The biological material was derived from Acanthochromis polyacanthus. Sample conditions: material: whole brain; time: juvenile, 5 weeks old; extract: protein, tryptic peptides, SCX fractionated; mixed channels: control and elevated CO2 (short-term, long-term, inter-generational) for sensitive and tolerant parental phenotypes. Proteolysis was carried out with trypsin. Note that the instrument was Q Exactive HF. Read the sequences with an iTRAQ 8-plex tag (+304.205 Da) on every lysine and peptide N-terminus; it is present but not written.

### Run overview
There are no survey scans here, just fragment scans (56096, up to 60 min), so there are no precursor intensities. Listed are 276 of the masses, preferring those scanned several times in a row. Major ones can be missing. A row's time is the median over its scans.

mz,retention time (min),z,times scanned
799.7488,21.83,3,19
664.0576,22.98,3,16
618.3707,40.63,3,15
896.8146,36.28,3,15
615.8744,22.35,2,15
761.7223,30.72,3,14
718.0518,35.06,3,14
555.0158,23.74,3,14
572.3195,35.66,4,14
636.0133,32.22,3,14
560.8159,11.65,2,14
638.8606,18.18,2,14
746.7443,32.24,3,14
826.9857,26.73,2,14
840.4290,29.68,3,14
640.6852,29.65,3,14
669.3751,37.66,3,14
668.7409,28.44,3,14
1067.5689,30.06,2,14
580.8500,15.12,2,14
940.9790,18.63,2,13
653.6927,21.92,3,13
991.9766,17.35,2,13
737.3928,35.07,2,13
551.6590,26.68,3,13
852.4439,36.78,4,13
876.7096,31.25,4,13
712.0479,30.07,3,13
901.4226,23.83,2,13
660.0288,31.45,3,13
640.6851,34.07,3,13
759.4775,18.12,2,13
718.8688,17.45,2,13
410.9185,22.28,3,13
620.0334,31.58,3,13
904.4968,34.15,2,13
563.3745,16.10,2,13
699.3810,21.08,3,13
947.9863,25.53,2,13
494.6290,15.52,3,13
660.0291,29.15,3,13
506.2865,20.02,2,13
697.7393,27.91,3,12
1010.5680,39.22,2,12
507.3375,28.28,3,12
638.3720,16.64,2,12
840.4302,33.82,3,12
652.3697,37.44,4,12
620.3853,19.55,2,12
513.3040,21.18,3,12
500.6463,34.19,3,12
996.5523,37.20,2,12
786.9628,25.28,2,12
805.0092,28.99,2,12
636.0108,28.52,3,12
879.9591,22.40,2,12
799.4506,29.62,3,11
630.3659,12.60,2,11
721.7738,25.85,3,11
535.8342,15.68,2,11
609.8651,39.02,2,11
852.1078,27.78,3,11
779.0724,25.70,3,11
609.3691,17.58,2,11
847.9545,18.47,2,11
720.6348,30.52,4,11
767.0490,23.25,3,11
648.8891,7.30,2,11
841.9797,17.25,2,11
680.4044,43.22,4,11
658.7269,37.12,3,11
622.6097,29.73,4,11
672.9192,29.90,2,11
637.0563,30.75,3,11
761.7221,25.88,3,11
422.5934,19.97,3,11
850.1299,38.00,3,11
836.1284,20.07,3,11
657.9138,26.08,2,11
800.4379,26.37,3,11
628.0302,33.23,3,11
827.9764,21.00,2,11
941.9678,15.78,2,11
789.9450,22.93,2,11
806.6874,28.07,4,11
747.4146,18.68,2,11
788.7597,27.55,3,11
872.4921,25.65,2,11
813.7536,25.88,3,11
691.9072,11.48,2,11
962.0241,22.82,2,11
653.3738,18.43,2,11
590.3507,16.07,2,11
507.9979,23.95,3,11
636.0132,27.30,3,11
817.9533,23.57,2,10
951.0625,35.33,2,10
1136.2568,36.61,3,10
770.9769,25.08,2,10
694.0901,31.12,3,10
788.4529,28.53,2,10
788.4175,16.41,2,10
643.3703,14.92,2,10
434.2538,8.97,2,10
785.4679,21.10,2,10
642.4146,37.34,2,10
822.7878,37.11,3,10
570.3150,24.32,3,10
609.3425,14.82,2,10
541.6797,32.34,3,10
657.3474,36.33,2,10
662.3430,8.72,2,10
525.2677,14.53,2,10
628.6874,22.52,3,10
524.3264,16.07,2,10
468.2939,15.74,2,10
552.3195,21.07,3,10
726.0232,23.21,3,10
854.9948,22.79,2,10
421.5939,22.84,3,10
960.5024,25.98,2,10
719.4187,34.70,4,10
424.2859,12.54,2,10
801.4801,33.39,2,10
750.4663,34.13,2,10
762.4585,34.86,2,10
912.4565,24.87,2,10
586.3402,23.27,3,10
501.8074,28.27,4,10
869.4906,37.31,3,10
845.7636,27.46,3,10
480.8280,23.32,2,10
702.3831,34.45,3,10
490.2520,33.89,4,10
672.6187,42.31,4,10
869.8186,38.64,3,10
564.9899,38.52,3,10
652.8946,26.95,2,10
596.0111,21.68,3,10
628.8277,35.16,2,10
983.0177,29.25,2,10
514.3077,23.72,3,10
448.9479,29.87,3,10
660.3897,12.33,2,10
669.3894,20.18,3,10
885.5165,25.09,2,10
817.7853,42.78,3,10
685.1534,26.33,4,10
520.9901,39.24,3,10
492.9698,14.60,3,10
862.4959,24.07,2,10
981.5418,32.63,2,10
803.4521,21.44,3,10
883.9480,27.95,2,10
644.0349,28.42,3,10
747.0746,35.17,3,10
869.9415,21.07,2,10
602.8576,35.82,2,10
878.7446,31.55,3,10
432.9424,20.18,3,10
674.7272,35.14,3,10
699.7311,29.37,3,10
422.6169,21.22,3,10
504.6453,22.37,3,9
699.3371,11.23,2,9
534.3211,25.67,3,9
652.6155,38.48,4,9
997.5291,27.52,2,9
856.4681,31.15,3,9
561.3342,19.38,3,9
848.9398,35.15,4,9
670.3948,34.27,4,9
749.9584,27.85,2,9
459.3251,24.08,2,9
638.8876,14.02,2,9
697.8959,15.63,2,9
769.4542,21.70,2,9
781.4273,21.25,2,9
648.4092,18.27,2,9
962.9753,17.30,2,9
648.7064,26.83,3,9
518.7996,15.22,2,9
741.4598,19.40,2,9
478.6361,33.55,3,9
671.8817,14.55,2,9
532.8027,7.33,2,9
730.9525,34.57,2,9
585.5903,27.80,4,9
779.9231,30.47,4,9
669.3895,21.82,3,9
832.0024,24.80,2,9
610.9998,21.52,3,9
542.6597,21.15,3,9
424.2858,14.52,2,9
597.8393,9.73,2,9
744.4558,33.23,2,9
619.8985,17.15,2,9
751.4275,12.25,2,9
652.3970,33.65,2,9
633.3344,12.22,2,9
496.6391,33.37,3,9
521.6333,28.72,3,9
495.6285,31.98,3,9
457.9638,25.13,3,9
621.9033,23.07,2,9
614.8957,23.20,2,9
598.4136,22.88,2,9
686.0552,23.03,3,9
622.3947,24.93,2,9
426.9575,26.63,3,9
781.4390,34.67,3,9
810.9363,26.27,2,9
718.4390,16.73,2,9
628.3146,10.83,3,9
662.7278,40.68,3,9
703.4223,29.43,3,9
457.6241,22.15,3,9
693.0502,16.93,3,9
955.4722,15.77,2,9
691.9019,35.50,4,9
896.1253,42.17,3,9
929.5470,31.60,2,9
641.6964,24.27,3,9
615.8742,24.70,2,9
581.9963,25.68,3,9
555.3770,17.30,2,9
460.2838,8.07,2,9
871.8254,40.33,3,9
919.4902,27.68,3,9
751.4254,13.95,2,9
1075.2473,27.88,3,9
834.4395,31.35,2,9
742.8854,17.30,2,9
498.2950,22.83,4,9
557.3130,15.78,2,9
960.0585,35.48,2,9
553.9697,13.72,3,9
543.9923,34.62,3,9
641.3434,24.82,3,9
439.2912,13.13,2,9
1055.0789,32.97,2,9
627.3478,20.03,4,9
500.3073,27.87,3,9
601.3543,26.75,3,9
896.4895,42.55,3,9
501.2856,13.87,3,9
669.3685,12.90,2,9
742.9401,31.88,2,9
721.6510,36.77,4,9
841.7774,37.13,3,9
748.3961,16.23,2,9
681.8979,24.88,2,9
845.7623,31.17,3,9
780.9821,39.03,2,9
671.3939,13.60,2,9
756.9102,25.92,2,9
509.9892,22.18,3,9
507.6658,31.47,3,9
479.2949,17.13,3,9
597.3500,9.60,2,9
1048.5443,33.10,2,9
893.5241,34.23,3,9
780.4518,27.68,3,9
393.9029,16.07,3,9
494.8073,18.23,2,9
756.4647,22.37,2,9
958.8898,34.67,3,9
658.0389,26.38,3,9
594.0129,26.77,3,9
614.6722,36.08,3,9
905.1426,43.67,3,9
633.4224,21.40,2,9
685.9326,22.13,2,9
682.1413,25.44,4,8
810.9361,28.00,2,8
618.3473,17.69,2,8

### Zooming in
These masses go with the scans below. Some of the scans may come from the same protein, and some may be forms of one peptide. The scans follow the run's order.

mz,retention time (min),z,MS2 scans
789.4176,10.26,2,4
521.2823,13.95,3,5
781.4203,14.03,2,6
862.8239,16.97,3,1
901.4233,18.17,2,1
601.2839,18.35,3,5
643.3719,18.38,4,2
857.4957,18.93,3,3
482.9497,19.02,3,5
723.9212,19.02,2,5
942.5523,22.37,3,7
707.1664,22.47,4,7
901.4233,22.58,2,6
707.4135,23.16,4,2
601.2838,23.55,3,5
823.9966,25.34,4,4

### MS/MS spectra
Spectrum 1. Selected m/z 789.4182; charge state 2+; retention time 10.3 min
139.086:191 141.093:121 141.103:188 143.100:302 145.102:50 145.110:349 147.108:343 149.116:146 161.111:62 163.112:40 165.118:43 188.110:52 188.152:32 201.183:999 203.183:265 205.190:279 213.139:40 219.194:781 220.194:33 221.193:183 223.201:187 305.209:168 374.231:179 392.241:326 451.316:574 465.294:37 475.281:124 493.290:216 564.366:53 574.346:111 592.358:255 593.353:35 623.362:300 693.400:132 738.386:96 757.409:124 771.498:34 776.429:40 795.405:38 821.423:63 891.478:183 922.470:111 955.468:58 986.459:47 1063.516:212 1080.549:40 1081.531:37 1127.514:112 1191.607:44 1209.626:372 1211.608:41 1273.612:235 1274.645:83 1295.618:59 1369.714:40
Explained peaks: 451.316 y1+ | 623.362 y3+ | 738.386 y4+ | 986.459 y6+ | 392.241 b1+ | 493.290 b2+ | 592.358 b3+ | 693.400 b4+ | 955.468 b6+ | 1127.514 b8+ | 821.423 y5-CH4SO+ | 922.470 y6-CH4SO+ | 475.281 b2-H2O+ | 574.346 b3-H2O+ | 1063.516 b8-CH4SO+ | 465.294 a2+ | 564.366 a3+ | 305.209 cleaved tag
Suggested sequence: STVTM(ox)DGDK, probability 0.99

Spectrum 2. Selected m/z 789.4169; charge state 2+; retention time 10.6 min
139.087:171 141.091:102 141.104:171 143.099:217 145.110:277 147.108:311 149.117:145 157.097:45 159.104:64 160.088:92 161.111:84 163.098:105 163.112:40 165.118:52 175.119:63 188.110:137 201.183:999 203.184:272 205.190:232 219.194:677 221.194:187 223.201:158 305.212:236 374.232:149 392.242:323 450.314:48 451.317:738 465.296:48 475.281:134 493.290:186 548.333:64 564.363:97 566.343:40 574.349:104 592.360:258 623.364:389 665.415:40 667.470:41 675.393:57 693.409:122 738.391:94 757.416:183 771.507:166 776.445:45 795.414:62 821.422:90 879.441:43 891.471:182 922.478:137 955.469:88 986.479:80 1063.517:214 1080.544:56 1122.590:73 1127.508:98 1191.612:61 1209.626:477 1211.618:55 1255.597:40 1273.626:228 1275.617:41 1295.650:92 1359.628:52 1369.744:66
The same precursor as scan 1 and at about the same time. The peaks in common include that scan's b3+, b4+, b6+, b8+, y1+, y3+, y4+ and y6+.
Explained peaks: 451.317 y1+ | 566.343 y2+ | 623.364 y3+ | 738.391 y4+ | 986.479 y6+ | 392.242 b1+ | 493.290 b2+ | 592.360 b3+ | 693.409 b4+ | 955.469 b6+ | 1127.508 b8+ | 548.333 y2-H2O+ | 821.422 y5-CH4SO+ | 922.478 y6-CH4SO+ | 1122.590 y8-CH4SO+ | 475.281 b2-H2O+ | 574.349 b3-H2O+ | 675.393 b4-H2O+ | 776.445 b5-CH4SO+ | 891.471 b6-CH4SO+ | 1063.517 b8-CH4SO+ | 465.296 a2+ | 564.363 a3+ | 665.415 a4+ | 757.416 parent-CH4SO++ | 305.212 cleaved tag
Suggested sequence: STVTM(ox)DGDK, probability 0.99

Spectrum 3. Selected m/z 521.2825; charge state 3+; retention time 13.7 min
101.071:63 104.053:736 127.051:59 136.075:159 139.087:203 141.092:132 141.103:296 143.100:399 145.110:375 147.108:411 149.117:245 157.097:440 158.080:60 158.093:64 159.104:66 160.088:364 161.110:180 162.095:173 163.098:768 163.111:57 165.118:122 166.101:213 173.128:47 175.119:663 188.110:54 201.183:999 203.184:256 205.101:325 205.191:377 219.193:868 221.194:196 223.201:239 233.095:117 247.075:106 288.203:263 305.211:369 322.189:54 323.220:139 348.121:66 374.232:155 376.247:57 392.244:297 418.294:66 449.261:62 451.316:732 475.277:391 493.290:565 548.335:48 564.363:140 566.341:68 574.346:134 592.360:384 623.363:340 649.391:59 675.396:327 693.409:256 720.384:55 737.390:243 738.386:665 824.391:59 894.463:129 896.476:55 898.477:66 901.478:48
Compared with scan 2, this peptide measures about 15.99 Da lighter. Shared peaks include that scan's b1+, b2+, b3+, b4+, y1+, y2+, y3+ and y4+.
Explained peaks: 451.316 y1+ | 566.341 y2+ | 623.363 y3+ | 738.386 y4+ | 392.244 b1+ | 493.290 b2+ | 592.360 b3+ | 693.409 b4+ | 548.335 y2-H2O+ | 720.384 y4-H2O+ | 475.277 b2-H2O+ | 574.346 b3-H2O+ | 675.396 b4-H2O+ | 564.363 a3+ | 348.121 internal TMD | 104.053 immonium M | 305.211 cleaved tag
Suggested sequence: STVTMDGDK, probability 0.99

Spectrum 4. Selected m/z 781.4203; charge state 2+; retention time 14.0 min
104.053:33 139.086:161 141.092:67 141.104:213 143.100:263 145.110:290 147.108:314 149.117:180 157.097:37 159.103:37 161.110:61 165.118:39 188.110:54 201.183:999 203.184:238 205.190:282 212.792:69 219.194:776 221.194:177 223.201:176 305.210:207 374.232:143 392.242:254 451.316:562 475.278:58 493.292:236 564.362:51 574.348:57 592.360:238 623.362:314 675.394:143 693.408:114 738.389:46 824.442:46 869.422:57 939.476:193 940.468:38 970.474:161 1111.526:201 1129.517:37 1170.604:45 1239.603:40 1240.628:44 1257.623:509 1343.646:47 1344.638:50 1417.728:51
Same neutral mass as scan 3, in a different charge state and at about the same time. Recurring here: that scan's b1+, b2+, b3+, b4+, y1+, y3+ and y4+.
Explained peaks: 451.316 y1+ | 623.362 y3+ | 738.389 y4+ | 869.422 y5+ | 970.474 y6+ | 1170.604 y8+ | 392.242 b1+ | 493.292 b2+ | 592.360 b3+ | 693.408 b4+ | 824.442 b5+ | 939.476 b6+ | 1111.526 b8+ | 475.278 b2-H2O+ | 574.348 b3-H2O+ | 675.394 b4-H2O+ | 564.362 a3+ | 104.053 immonium M | 305.210 cleaved tag
Suggested sequence: STVTMDGDK, probability 0.99

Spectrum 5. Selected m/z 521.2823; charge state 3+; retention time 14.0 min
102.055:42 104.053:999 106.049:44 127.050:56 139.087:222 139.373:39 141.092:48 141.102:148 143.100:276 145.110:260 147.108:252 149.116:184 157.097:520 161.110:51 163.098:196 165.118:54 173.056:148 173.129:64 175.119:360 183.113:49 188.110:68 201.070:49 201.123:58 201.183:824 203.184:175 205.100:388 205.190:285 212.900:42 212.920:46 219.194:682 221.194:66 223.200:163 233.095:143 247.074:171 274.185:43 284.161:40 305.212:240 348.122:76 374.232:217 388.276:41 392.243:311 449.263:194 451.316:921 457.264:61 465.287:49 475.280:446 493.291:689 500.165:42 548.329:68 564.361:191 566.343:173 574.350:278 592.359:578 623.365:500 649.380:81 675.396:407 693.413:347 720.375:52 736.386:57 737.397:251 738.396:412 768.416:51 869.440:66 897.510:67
Same precursor as scan 3 and at about the same time. Recurring here: scan 3's b1+, b2+, b3+, b4+, y1+, y2+, y3+ and y4+.
Explained peaks: 451.316 y1+ | 566.343 y2+ | 623.365 y3+ | 738.396 y4+ | 869.440 y5+ | 392.243 b1+ | 493.291 b2+ | 592.359 b3+ | 693.413 b4+ | 548.329 y2-H2O+ | 720.375 y4-H2O+ | 475.280 b2-H2O+ | 574.350 b3-H2O+ | 675.396 b4-H2O+ | 564.361 a3+ | 173.056 internal DG | 173.129 internal TV-CO | 183.113 internal TV-H2O | 201.123 internal TV | 205.100 internal TM-CO | 233.095 internal TM | 247.074 internal MD | 348.122 internal TMD | 104.053 immonium M | 305.212 cleaved tag
Suggested sequence: STVTMDGDK, probability 0.99

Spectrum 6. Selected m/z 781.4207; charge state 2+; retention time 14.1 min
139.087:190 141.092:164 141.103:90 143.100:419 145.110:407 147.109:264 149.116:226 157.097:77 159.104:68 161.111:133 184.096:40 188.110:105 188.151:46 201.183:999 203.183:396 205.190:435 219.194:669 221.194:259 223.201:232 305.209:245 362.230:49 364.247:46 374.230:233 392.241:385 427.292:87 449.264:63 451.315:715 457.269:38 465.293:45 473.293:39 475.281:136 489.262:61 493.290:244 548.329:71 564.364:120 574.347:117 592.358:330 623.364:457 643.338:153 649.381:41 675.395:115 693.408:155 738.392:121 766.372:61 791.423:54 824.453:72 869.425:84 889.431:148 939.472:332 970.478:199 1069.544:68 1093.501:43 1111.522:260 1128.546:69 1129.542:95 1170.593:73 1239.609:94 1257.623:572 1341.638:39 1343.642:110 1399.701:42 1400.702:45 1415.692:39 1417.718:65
The same precursor as scan 4 and at about the same time. The peaks in common include scan 4's b6+, b8+, y1+, y3+, y4+, y5+, y6+ and y8+.
Explained peaks: 451.315 y1+ | 623.364 y3+ | 738.392 y4+ | 869.425 y5+ | 970.478 y6+ | 1069.544 y7+ | 1170.593 y8+ | 392.241 b1+ | 493.290 b2+ | 592.358 b3+ | 693.408 b4+ | 824.453 b5+ | 939.472 b6+ | 1111.522 b8+ | 548.329 y2-H2O+ | 475.281 b2-H2O+ | 574.347 b3-H2O+ | 675.395 b4-H2O+ | 1093.501 b8-H2O+ | 364.247 a1+ | 465.293 a2+ | 564.364 a3+ | 305.209 cleaved tag
Suggested sequence: STVTMDGDK, probability 0.99

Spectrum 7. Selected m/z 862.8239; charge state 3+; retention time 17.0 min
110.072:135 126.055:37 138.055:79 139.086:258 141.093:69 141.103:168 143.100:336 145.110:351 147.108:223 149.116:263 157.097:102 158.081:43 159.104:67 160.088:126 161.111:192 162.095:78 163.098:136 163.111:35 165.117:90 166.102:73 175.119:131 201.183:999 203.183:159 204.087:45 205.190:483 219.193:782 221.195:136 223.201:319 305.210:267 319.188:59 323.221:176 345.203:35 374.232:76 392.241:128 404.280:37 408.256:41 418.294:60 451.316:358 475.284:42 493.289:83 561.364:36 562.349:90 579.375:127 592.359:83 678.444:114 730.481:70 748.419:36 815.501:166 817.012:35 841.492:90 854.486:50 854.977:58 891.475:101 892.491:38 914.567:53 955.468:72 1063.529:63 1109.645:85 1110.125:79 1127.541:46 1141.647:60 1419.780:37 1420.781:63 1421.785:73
Relative to scan 1, this peptide measures about 1008.63 Da heavier. Recurring here: scan 1's b1+, b2+, b3+, b6+ and y1+.
Explained peaks: 451.316 y1+ | 579.375 y2+ | 678.444 y3+ | 815.501 y4+ | 408.256 y4++ | 914.567 y5+ | 730.481 y7++ | 392.241 b1+ | 493.289 b2+ | 592.359 b3+ | 955.468 b6+ | 561.364 y2-H2O+ | 562.349 y2-NH3+ | 475.284 b2-H2O+ | 891.475 b6-CH4SO+ | 841.492 parent-CH4SO+++ | 110.072 immonium H | 305.210 cleaved tag
Suggested sequence: STVTM(ox)DGDKLVHVQK, probability 0.99

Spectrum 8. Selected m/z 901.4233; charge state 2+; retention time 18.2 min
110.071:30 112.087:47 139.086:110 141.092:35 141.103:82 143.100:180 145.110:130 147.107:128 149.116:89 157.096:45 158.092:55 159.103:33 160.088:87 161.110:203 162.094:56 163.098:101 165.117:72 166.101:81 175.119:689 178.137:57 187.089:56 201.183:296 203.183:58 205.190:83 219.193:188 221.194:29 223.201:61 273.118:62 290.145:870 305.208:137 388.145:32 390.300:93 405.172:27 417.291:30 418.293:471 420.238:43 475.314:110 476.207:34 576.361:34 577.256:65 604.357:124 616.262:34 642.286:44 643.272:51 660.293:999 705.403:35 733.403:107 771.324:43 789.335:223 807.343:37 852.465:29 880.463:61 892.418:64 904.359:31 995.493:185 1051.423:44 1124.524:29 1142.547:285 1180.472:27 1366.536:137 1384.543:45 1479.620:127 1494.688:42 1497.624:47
Explained peaks: 175.119 y1+ | 290.145 y2+ | 405.172 y3+ | 476.207 y4+ | 577.256 y5+ | 807.343 y7+ | 1384.543 y12+ | 418.293 b1+ | 475.314 b2+ | 604.357 b3+ | 733.403 b4+ | 880.463 b5+ | 995.493 b6+ | 1124.524 b7+ | 158.092 y1-NH3+ | 273.118 y2-NH3+ | 388.145 y3-NH3+ | 660.293 y6-H2O+ | 789.335 y7-H2O+ | 904.359 y8-H2O+ | 1051.423 y9-H2O+ | 1180.472 y10-H2O+ | 1366.536 y12-H2O+ | 1494.688 b11-H2O+ | 390.300 a1+ | 576.361 a3+ | 705.403 a4+ | 892.418 parent-H2O++ | 112.087 immonium R-NH3 | 305.208 cleaved tag
Suggested sequence: LGEEFDETTADDR, probability 0.99

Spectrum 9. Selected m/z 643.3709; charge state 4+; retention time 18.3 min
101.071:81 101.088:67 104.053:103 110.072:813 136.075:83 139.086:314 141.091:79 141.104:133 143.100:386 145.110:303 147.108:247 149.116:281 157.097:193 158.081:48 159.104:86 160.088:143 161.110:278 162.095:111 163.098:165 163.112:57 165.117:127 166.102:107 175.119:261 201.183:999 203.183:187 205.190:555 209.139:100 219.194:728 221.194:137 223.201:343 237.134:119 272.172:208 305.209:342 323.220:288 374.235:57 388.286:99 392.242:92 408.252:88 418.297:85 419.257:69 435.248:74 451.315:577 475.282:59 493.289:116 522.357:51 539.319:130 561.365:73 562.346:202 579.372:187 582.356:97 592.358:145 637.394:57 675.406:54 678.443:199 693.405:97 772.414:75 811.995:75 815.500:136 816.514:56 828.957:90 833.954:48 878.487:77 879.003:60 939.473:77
Relative to scan 7, the neutral mass is about 16.00 Da lighter. Recurring here: that scan's b1+, b2+, b3+, y1+, y2+, y3+, y4+ and y4++. Moved by the same mass: scan 7's b6+ to 939.473.
Explained peaks: 451.315 y1+ | 579.372 y2+ | 678.443 y3+ | 815.500 y4+ | 408.252 y4++ | 392.242 b1+ | 493.289 b2+ | 592.358 b3+ | 693.405 b4+ | 939.473 b6+ | 772.414 b9++ | 828.957 b10++ | 878.487 b11++ | 561.365 y2-H2O+ | 562.346 y2-NH3+ | 475.282 b2-H2O+ | 101.071 immonium Q | 104.053 immonium M | 110.072 immonium H | 305.209 cleaved tag
Suggested sequence: STVTMDGDKLVHVQK, probability 0.99

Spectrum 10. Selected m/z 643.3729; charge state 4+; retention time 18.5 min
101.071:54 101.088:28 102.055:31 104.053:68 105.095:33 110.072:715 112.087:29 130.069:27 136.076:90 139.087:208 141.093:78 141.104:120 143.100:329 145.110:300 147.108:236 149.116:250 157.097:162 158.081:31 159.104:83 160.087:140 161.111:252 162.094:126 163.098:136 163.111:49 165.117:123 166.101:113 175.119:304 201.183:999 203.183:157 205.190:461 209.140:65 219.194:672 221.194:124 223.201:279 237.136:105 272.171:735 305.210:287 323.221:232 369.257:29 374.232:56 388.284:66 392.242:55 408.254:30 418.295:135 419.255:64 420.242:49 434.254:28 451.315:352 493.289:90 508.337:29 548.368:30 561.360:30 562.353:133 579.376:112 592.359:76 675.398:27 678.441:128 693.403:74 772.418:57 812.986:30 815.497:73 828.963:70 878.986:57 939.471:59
The same precursor as scan 9 and at about the same time. The peaks in common include that scan's b6+, b9++, b10++, y1+, y2+, y3+, y4+ and y4++.
Explained peaks: 451.315 y1+ | 579.376 y2+ | 678.441 y3+ | 815.497 y4+ | 408.254 y4++ | 392.242 b1+ | 493.289 b2+ | 592.359 b3+ | 693.403 b4+ | 939.471 b6+ | 772.418 b9++ | 828.963 b10++ | 561.360 y2-H2O+ | 562.353 y2-NH3+ | 675.398 b4-H2O+ | 101.071 immonium Q | 104.053 immonium M | 110.072 immonium H | 305.210 cleaved tag
Suggested sequence: STVTMDGDKLVHVQK, probability 0.99

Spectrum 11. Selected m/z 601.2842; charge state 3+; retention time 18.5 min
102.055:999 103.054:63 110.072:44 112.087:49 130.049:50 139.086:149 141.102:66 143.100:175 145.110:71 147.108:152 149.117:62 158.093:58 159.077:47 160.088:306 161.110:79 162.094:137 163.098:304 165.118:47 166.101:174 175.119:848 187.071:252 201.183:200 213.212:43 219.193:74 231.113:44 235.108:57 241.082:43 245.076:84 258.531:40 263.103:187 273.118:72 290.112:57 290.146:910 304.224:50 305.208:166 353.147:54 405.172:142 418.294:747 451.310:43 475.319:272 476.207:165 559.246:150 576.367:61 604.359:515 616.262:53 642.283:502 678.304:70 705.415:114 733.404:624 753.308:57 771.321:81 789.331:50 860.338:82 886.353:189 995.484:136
The same neutral mass as scan 8, at another charge and at about the same time. The peaks in common include scan 8's b2+, b3+, b4+, b6+, y1+, y2+, y3+ and y4+.
Explained peaks: 175.119 y1+ | 290.146 y2+ | 405.172 y3+ | 476.207 y4+ | 678.304 y6+ | 418.294 b1+ | 475.319 b2+ | 604.359 b3+ | 733.404 b4+ | 995.484 b6+ | 158.093 y1-NH3+ | 273.118 y2-NH3+ | 559.246 y5-H2O+ | 789.331 y7-H2O+ | 576.367 a3+ | 159.077 internal GE-CO | 187.071 internal GE | 235.108 internal FD-CO | 245.076 internal DE | 263.103 internal FD | 102.055 immonium E | 112.087 immonium R-NH3
Suggested sequence: LGEEFDETTADDR, probability 0.99

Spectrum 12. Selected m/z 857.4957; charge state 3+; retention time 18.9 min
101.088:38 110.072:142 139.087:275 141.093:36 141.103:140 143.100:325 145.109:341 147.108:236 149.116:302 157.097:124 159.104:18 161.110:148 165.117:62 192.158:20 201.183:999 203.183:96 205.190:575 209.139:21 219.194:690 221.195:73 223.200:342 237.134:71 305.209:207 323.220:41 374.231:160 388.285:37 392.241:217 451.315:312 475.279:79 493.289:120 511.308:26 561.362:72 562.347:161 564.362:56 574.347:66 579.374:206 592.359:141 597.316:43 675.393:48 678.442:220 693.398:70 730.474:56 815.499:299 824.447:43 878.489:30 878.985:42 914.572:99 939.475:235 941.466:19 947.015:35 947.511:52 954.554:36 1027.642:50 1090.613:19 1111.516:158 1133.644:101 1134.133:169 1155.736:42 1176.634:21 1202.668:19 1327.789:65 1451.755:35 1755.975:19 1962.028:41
The same neutral mass as scan 10, at another charge and at about the same time. Recurring here: scan 10's b2+, b3+, b4+, b6+, y1+, y2+, y3+ and y4+.
Explained peaks: 451.315 y1+ | 579.374 y2+ | 678.442 y3+ | 815.499 y4+ | 914.572 y5+ | 1027.642 y6+ | 730.474 y7++ | 392.241 b1+ | 493.289 b2+ | 592.359 b3+ | 693.398 b4+ | 824.447 b5+ | 939.475 b6+ | 1111.516 b8+ | 1755.975 b11+ | 878.489 b11++ | 947.015 b12++ | 561.362 y2-H2O+ | 562.347 y2-NH3+ | 475.279 b2-H2O+ | 574.347 b3-H2O+ | 675.393 b4-H2O+ | 564.362 a3+ | 110.072 immonium H | 305.209 cleaved tag | 878.985 b11++ iso1 | 947.511 b12++ iso1
Suggested sequence: STVTMDGDKLVHVQK, probability 0.99

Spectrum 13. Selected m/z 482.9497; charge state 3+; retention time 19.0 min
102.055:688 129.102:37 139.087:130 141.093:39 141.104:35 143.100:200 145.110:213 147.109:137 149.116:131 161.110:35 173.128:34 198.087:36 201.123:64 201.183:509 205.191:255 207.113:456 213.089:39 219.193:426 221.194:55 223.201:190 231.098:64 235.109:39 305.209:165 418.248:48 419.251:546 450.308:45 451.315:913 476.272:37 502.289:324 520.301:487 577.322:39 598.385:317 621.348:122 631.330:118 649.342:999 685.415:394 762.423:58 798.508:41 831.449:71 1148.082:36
Explained peaks: 451.315 y1+ | 598.385 y2+ | 685.415 y3+ | 798.508 y4+ | 419.251 b1+ | 520.301 b2+ | 649.342 b3+ | 762.423 b4+ | 502.289 b2-H2O+ | 631.330 b3-H2O+ | 831.449 b5-H2O+ | 621.348 a3+ | 173.128 internal IS-CO | 201.123 internal IS | 231.098 internal TE | 102.055 immonium E | 305.209 cleaved tag
Suggested sequence: NTEISFK, probability 0.99

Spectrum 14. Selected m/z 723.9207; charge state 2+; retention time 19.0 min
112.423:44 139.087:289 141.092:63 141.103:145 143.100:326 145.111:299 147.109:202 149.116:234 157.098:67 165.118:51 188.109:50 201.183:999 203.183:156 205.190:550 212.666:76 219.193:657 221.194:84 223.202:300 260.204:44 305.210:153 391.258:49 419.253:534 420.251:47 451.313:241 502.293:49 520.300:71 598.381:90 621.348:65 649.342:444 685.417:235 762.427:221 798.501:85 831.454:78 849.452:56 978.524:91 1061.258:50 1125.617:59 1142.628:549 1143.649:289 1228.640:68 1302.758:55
The same neutral mass as scan 13, at another charge and at about the same time. Recurring here: that scan's b1+, b2+, b3+, b4+, y1+, y2+, y3+ and y4+.
Explained peaks: 451.313 y1+ | 598.381 y2+ | 685.417 y3+ | 798.501 y4+ | 419.253 b1+ | 520.300 b2+ | 649.342 b3+ | 762.427 b4+ | 849.452 b5+ | 502.293 b2-H2O+ | 831.454 b5-H2O+ | 978.524 b6-H2O+ | 391.258 a1+ | 621.348 a3+ | 305.210 cleaved tag
Suggested sequence: NTEISFK, probability 0.99

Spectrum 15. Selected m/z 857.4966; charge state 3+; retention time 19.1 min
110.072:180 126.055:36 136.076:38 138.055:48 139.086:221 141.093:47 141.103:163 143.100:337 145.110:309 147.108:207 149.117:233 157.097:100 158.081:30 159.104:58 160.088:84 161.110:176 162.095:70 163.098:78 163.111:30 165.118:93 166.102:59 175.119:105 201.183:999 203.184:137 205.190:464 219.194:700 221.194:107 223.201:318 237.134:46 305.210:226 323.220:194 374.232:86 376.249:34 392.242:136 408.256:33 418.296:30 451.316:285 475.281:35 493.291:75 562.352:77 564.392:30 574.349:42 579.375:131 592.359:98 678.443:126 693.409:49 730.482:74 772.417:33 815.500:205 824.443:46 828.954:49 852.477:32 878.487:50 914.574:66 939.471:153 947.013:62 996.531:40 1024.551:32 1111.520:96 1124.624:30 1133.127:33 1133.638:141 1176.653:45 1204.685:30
Same precursor as scan 12 and at about the same time. The peaks in common include scan 12's b11++, b12++, y1+, y2+, y3+, y4+, y5+ and y7++.
Explained peaks: 451.316 y1+ | 579.375 y2+ | 678.443 y3+ | 815.500 y4+ | 408.256 y4++ | 914.574 y5+ | 730.482 y7++ | 392.242 b1+ | 493.291 b2+ | 592.359 b3+ | 693.409 b4+ | 824.443 b5+ | 939.471 b6+ | 1111.520 b8+ | 772.417 b9++ | 828.954 b10++ | 878.487 b11++ | 947.013 b12++ | 562.352 y2-NH3+ | 475.281 b2-H2O+ | 574.349 b3-H2O+ | 110.072 immonium H | 305.210 cleaved tag
Suggested sequence: STVTMDGDKLVHVQK, probability 0.99

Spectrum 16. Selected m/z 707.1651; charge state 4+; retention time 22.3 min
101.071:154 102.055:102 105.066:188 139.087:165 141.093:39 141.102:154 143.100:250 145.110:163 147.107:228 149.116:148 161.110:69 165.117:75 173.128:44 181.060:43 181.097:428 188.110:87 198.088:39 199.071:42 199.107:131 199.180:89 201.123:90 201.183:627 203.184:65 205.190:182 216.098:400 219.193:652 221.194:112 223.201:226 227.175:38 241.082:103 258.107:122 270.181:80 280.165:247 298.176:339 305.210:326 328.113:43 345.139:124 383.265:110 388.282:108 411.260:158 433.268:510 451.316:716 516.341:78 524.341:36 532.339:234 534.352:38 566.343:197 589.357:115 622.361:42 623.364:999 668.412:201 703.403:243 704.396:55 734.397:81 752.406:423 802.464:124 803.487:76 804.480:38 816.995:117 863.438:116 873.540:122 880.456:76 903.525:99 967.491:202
Explained peaks: 451.316 y1+ | 566.343 y2+ | 623.364 y3+ | 752.406 y4+ | 880.456 y5+ | 967.491 y6+ | 433.268 b1+ | 532.339 b2+ | 589.357 b3+ | 703.403 b4+ | 802.464 b5+ | 903.525 b6+ | 668.412 b7++ | 816.995 b10++ | 873.540 b11++ | 734.397 y4-H2O+ | 863.438 y5-NH3+ | 280.165 internal PTV-H2O | 298.176 internal PTV | 345.139 internal SQE | 411.260 internal PTVI | 524.341 internal PTVII | 101.071 immonium Q | 102.055 immonium E | 305.210 cleaved tag
Suggested sequence: QVGNVTKPTVIISQEGDK, probability 0.99

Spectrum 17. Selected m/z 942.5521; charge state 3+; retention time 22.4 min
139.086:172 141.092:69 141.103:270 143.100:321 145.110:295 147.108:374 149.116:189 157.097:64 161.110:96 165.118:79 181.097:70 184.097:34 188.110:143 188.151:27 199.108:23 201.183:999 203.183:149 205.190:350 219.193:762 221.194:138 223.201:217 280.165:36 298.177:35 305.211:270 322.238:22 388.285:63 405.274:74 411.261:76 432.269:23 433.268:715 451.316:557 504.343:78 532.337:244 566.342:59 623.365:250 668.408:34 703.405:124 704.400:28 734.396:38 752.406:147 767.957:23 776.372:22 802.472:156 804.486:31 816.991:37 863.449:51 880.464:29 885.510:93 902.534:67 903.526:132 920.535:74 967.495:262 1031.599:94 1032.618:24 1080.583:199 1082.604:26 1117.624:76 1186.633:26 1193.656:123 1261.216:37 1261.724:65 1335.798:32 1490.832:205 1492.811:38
The same neutral mass as scan 16, at another charge and at about the same time. Recurring here: scan 16's b7++, b10++, y1+, y2+, y3+, y4+, y5+ and y6+.
Explained peaks: 451.316 y1+ | 566.342 y2+ | 623.365 y3+ | 752.406 y4+ | 880.464 y5+ | 967.495 y6+ | 1080.583 y7+ | 1193.656 y8+ | 1490.832 y11+ | 433.268 b1+ | 532.337 b2+ | 703.405 b4+ | 802.472 b5+ | 903.526 b6+ | 1335.798 b7+ | 668.408 b7++ | 816.991 b10++ | 734.396 y4-H2O+ | 863.449 y5-NH3+ | 885.510 b6-H2O+ | 405.274 a1+ | 504.343 a2+ | 280.165 internal PTV-H2O | 298.177 internal PTV | 411.261 internal PTVI | 305.211 cleaved tag
Suggested sequence: QVGNVTKPTVIISQEGDK, probability 0.99

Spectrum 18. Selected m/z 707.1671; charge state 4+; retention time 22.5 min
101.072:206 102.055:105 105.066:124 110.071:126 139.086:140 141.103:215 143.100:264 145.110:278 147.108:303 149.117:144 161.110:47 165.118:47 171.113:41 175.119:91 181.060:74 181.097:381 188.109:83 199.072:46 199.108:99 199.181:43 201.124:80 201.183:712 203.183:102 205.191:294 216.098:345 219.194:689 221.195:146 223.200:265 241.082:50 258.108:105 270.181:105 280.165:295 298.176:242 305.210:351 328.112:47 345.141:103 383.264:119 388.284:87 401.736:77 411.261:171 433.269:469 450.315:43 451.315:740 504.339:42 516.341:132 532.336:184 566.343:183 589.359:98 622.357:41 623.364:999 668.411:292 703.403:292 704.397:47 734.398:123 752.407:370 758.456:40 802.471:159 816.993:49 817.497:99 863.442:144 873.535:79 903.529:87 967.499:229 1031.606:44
The same neutral mass as scan 17, in a different charge state and at about the same time. Shared peaks include that scan's b5+, b7++, b10++, y1+, y2+, y3+, y4+ and y6+.
Explained peaks: 451.315 y1+ | 566.343 y2+ | 623.364 y3+ | 752.407 y4+ | 967.499 y6+ | 433.269 b1+ | 532.336 b2+ | 589.359 b3+ | 703.403 b4+ | 802.471 b5+ | 668.411 b7++ | 816.993 b10++ | 873.535 b11++ | 734.398 y4-H2O+ | 863.442 y5-NH3+ | 758.456 b9-H2O++ | 504.339 a2+ | 280.165 internal PTV-H2O | 298.176 internal PTV | 345.141 internal SQE | 411.261 internal PTVI | 101.072 immonium Q | 102.055 immonium E | 305.210 cleaved tag
Suggested sequence: QVGNVTKPTVIISQEGDK, probability 0.99

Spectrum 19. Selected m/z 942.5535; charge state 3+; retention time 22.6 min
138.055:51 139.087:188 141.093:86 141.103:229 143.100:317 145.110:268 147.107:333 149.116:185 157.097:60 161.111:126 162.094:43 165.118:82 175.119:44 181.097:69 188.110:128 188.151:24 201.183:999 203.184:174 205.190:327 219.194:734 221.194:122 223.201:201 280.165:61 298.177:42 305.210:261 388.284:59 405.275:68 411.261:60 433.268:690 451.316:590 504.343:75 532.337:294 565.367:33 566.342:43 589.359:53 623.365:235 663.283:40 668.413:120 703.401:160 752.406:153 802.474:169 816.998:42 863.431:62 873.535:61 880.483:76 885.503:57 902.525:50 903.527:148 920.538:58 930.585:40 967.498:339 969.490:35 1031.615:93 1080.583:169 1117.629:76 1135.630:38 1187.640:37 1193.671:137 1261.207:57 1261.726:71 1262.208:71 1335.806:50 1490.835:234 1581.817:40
The same neutral mass as scan 18, at another charge and at about the same time. Recurring here: scan 18's b7++, b10++, b11++, y1+, y2+, y3+, y4+ and y6+.
Explained peaks: 451.316 y1+ | 566.342 y2+ | 623.365 y3+ | 752.406 y4+ | 967.498 y6+ | 1080.583 y7+ | 1193.671 y8+ | 1490.835 y11+ | 433.268 b1+ | 532.337 b2+ | 589.359 b3+ | 703.401 b4+ | 802.474 b5+ | 903.527 b6+ | 1335.806 b7+ | 668.413 b7++ | 816.998 b10++ | 873.535 b11++ | 863.431 y5-NH3+ | 885.503 b6-H2O+ | 405.275 a1+ | 504.343 a2+ | 157.097 internal VG | 280.165 internal PTV-H2O | 298.177 internal PTV | 411.261 internal PTVI | 305.210 cleaved tag
Suggested sequence: QVGNVTKPTVIISQEGDK, probability 0.99

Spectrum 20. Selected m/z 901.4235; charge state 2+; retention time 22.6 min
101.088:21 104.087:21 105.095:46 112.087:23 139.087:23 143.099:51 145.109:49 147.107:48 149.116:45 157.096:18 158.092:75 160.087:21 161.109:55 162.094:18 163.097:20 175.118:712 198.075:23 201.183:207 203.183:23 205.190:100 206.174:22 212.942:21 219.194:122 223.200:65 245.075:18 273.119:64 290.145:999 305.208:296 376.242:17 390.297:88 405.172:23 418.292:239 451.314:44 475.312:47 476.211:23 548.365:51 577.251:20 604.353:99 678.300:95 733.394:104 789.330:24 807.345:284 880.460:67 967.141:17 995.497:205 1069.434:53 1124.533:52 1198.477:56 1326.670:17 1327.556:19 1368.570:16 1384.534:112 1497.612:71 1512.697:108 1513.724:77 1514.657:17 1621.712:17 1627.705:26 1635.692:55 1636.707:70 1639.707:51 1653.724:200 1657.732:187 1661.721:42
Same precursor as scan 8, but 4 min later. Shared peaks include that scan's b7+, y1+, y2+, y3+, y4+, y5+, y7+ and y12+.
Explained peaks: 175.118 y1+ | 290.145 y2+ | 405.172 y3+ | 476.211 y4+ | 577.251 y5+ | 678.300 y6+ | 807.345 y7+ | 1069.434 y9+ | 1198.477 y10+ | 1384.534 y12+ | 418.292 b1+ | 475.312 b2+ | 604.353 b3+ | 733.394 b4+ | 880.460 b5+ | 995.497 b6+ | 1124.533 b7+ | 1512.697 b11+ | 1627.705 b12+ | 158.092 y1-NH3+ | 273.119 y2-NH3+ | 789.330 y7-H2O+ | 390.297 a1+ | 245.075 internal DE | 112.087 immonium R-NH3 | 305.208 cleaved tag
Suggested sequence: LGEEFDETTADDR, probability 0.99

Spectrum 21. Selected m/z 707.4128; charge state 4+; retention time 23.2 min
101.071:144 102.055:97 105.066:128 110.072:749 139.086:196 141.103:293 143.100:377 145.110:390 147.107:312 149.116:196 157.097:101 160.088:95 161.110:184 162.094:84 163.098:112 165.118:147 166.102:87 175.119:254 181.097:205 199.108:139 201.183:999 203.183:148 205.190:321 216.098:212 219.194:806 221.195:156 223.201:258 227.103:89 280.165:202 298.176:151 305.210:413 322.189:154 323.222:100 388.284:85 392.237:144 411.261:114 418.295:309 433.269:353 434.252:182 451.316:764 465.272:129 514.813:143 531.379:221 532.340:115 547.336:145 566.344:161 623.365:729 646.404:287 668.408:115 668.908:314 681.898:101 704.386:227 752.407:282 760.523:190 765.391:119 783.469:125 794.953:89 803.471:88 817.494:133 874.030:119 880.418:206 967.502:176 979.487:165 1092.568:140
Against scan 18, this peptide measures about 0.98 Da heavier. Shared peaks include that scan's b1+, b2+, y1+, y2+, y3+, y4+ and y6+. Shifted by that mass, divided by the ion's charge: scan 18's b4+ to 704.386, b7++ to 668.908, b10++ to 817.494, b11++ to 874.030.
Explained peaks: 451.316 y1+ | 566.344 y2+ | 623.365 y3+ | 752.407 y4+ | 967.502 y6+ | 433.269 b1+ | 532.340 b2+ | 704.386 b4+ | 668.908 b7++ | 817.494 b10++ | 874.030 b11++ | 280.165 internal PTV-H2O | 298.176 internal PTV | 411.261 internal PTVI | 101.071 immonium Q | 102.055 immonium E | 305.210 cleaved tag
Suggested sequence: QVGN(deam)VTKPTVIISQEGDK, probability 0.95

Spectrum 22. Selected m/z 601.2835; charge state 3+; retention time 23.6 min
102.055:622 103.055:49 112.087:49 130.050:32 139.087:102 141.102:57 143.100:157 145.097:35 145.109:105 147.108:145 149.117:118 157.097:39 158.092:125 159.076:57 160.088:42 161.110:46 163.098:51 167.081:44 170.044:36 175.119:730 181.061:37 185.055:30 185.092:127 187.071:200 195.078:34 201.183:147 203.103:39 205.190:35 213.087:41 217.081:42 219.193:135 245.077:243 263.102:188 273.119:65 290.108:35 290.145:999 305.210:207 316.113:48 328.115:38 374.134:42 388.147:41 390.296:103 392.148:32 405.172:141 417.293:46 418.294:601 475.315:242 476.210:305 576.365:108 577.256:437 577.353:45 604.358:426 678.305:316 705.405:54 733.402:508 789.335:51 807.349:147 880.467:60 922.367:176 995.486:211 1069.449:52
Same precursor as scan 11, but 5 min later. Shared peaks include scan 11's b3+, b4+, b6+, y1+, y2+, y3+, y4+ and y6+.
Explained peaks: 175.119 y1+ | 290.145 y2+ | 405.172 y3+ | 476.210 y4+ | 577.256 y5+ | 678.305 y6+ | 807.349 y7+ | 922.367 y8+ | 1069.449 y9+ | 418.294 b1+ | 475.315 b2+ | 604.358 b3+ | 733.402 b4+ | 880.467 b5+ | 995.486 b6+ | 158.092 y1-NH3+ | 273.119 y2-NH3+ | 388.147 y3-NH3+ | 789.335 y7-H2O+ | 390.296 a1+ | 576.365 a3+ | 705.405 a4+ | 159.076 internal GE-CO | 185.092 internal TT-H2O | 187.071 internal GE | 203.103 internal TT | 217.081 internal DE-CO | 245.077 internal DE | 263.102 internal FD | 316.113 internal GEE | 102.055 immonium E | 112.087 immonium R-NH3 | 305.210 cleaved tag
Suggested sequence: LGEEFDETTADDR, probability 0.99

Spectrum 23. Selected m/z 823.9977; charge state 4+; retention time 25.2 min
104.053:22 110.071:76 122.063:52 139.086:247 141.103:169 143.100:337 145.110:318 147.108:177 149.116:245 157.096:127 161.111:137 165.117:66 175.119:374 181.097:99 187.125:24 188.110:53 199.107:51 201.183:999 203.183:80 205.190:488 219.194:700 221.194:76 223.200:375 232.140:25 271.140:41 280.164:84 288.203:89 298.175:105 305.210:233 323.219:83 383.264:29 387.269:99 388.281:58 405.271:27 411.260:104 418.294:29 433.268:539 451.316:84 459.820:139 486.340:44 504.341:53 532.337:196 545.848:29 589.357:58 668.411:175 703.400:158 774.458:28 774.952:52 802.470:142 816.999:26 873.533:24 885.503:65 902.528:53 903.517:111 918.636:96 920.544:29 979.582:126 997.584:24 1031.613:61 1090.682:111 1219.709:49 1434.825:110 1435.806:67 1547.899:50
Compared with scan 18, the neutral mass is about 467.32 Da heavier. The peaks in common include that scan's b1+, b2+, b3+, b4+, b5+, b7++, b10++ and b11++. Moved by the same mass: scan 18's y1+ to 918.636 (y5+ here), y3+ to 1090.682 (y7+ here), y4+ to 1219.709 (y8+ here), y6+ to 1434.825 (y10+ here).
Explained peaks: 175.119 y1+ | 288.203 y2+ | 387.269 y3+ | 486.340 y4+ | 918.636 y5+ | 459.820 y5++ | 1090.682 y7+ | 545.848 y7++ | 1219.709 y8+ | 1434.825 y10+ | 1547.899 y11+ | 774.458 y11++ | 979.582 y15++ | 433.268 b1+ | 532.337 b2+ | 589.357 b3+ | 703.400 b4+ | 802.470 b5+ | 903.517 b6+ | 668.411 b7++ | 816.999 b10++ | 873.533 b11++ | 451.316 y5-NH3++ | 885.503 b6-H2O+ | 405.271 a1+ | 504.341 a2+ | 271.140 internal VGN | 280.164 internal PTV-H2O | 298.175 internal PTV | 411.260 internal PTVI | 305.210 cleaved tag
Suggested sequence: QVGNVTKPTVIISQEGDKVVIR, probability 0.99

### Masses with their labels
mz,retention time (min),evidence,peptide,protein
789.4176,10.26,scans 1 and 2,STVTM(ox)DGDK,Cellular retinoic acid-binding protein 1 (A0A3Q1GP87)
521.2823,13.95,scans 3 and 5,STVTMDGDK,Cellular retinoic acid-binding protein 1 (A0A3Q1GP87)
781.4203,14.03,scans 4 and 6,STVTMDGDK,Cellular retinoic acid-binding protein 1 (A0A3Q1GP87)
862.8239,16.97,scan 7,STVTM(ox)DGDKLVHVQK,Cellular retinoic acid-binding protein 1 (A0A3Q1GP87)
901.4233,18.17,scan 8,LGEEFDETTADDR,Cellular retinoic acid-binding protein 1 (A0A3Q1GP87)
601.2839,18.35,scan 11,LGEEFDETTADDR,Cellular retinoic acid-binding protein 1 (A0A3Q1GP87)
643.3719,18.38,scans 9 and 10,STVTMDGDKLVHVQK,Cellular retinoic acid-binding protein 1 (A0A3Q1GP87)
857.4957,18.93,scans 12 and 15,STVTMDGDKLVHVQK,Cellular retinoic acid-binding protein 1 (A0A3Q1GP87)
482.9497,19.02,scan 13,NTEISFK,Cellular retinoic acid-binding protein 1 (A0A3Q1GP87)
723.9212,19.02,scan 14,NTEISFK,Cellular retinoic acid-binding protein 1 (A0A3Q1GP87)
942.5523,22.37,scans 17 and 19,QVGNVTKPTVIISQEGDK,Cellular retinoic acid-binding protein 1 (A0A3Q1GP87)
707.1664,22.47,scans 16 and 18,QVGNVTKPTVIISQEGDK,Cellular retinoic acid-binding protein 1 (A0A3Q1GP87)
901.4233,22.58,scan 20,LGEEFDETTADDR,Cellular retinoic acid-binding protein 1 (A0A3Q1GP87)
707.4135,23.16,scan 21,QVGN(deam)VTKPTVIISQEGDK,Cellular retinoic acid-binding protein 1 (A0A3Q1GP87)
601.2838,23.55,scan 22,LGEEFDETTADDR,Cellular retinoic acid-binding protein 1 (A0A3Q1GP87)
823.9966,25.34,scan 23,QVGNVTKPTVIISQEGDKVVIR,Cellular retinoic acid-binding protein 1 (A0A3Q1GP87)

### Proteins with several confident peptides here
- Scans 1, 2, 3, 4, 5, 6, 7, 8, 9, 10, 11, 12, 13, 14, 15, 16, 17, 18, 19, 20, 21, 22 and 23: 6 peptides of Cellular retinoic acid-binding protein 1 (A0A3Q1GP87). These scans cover residues 32-53, 60-79 and 83-97 of its 132 residues.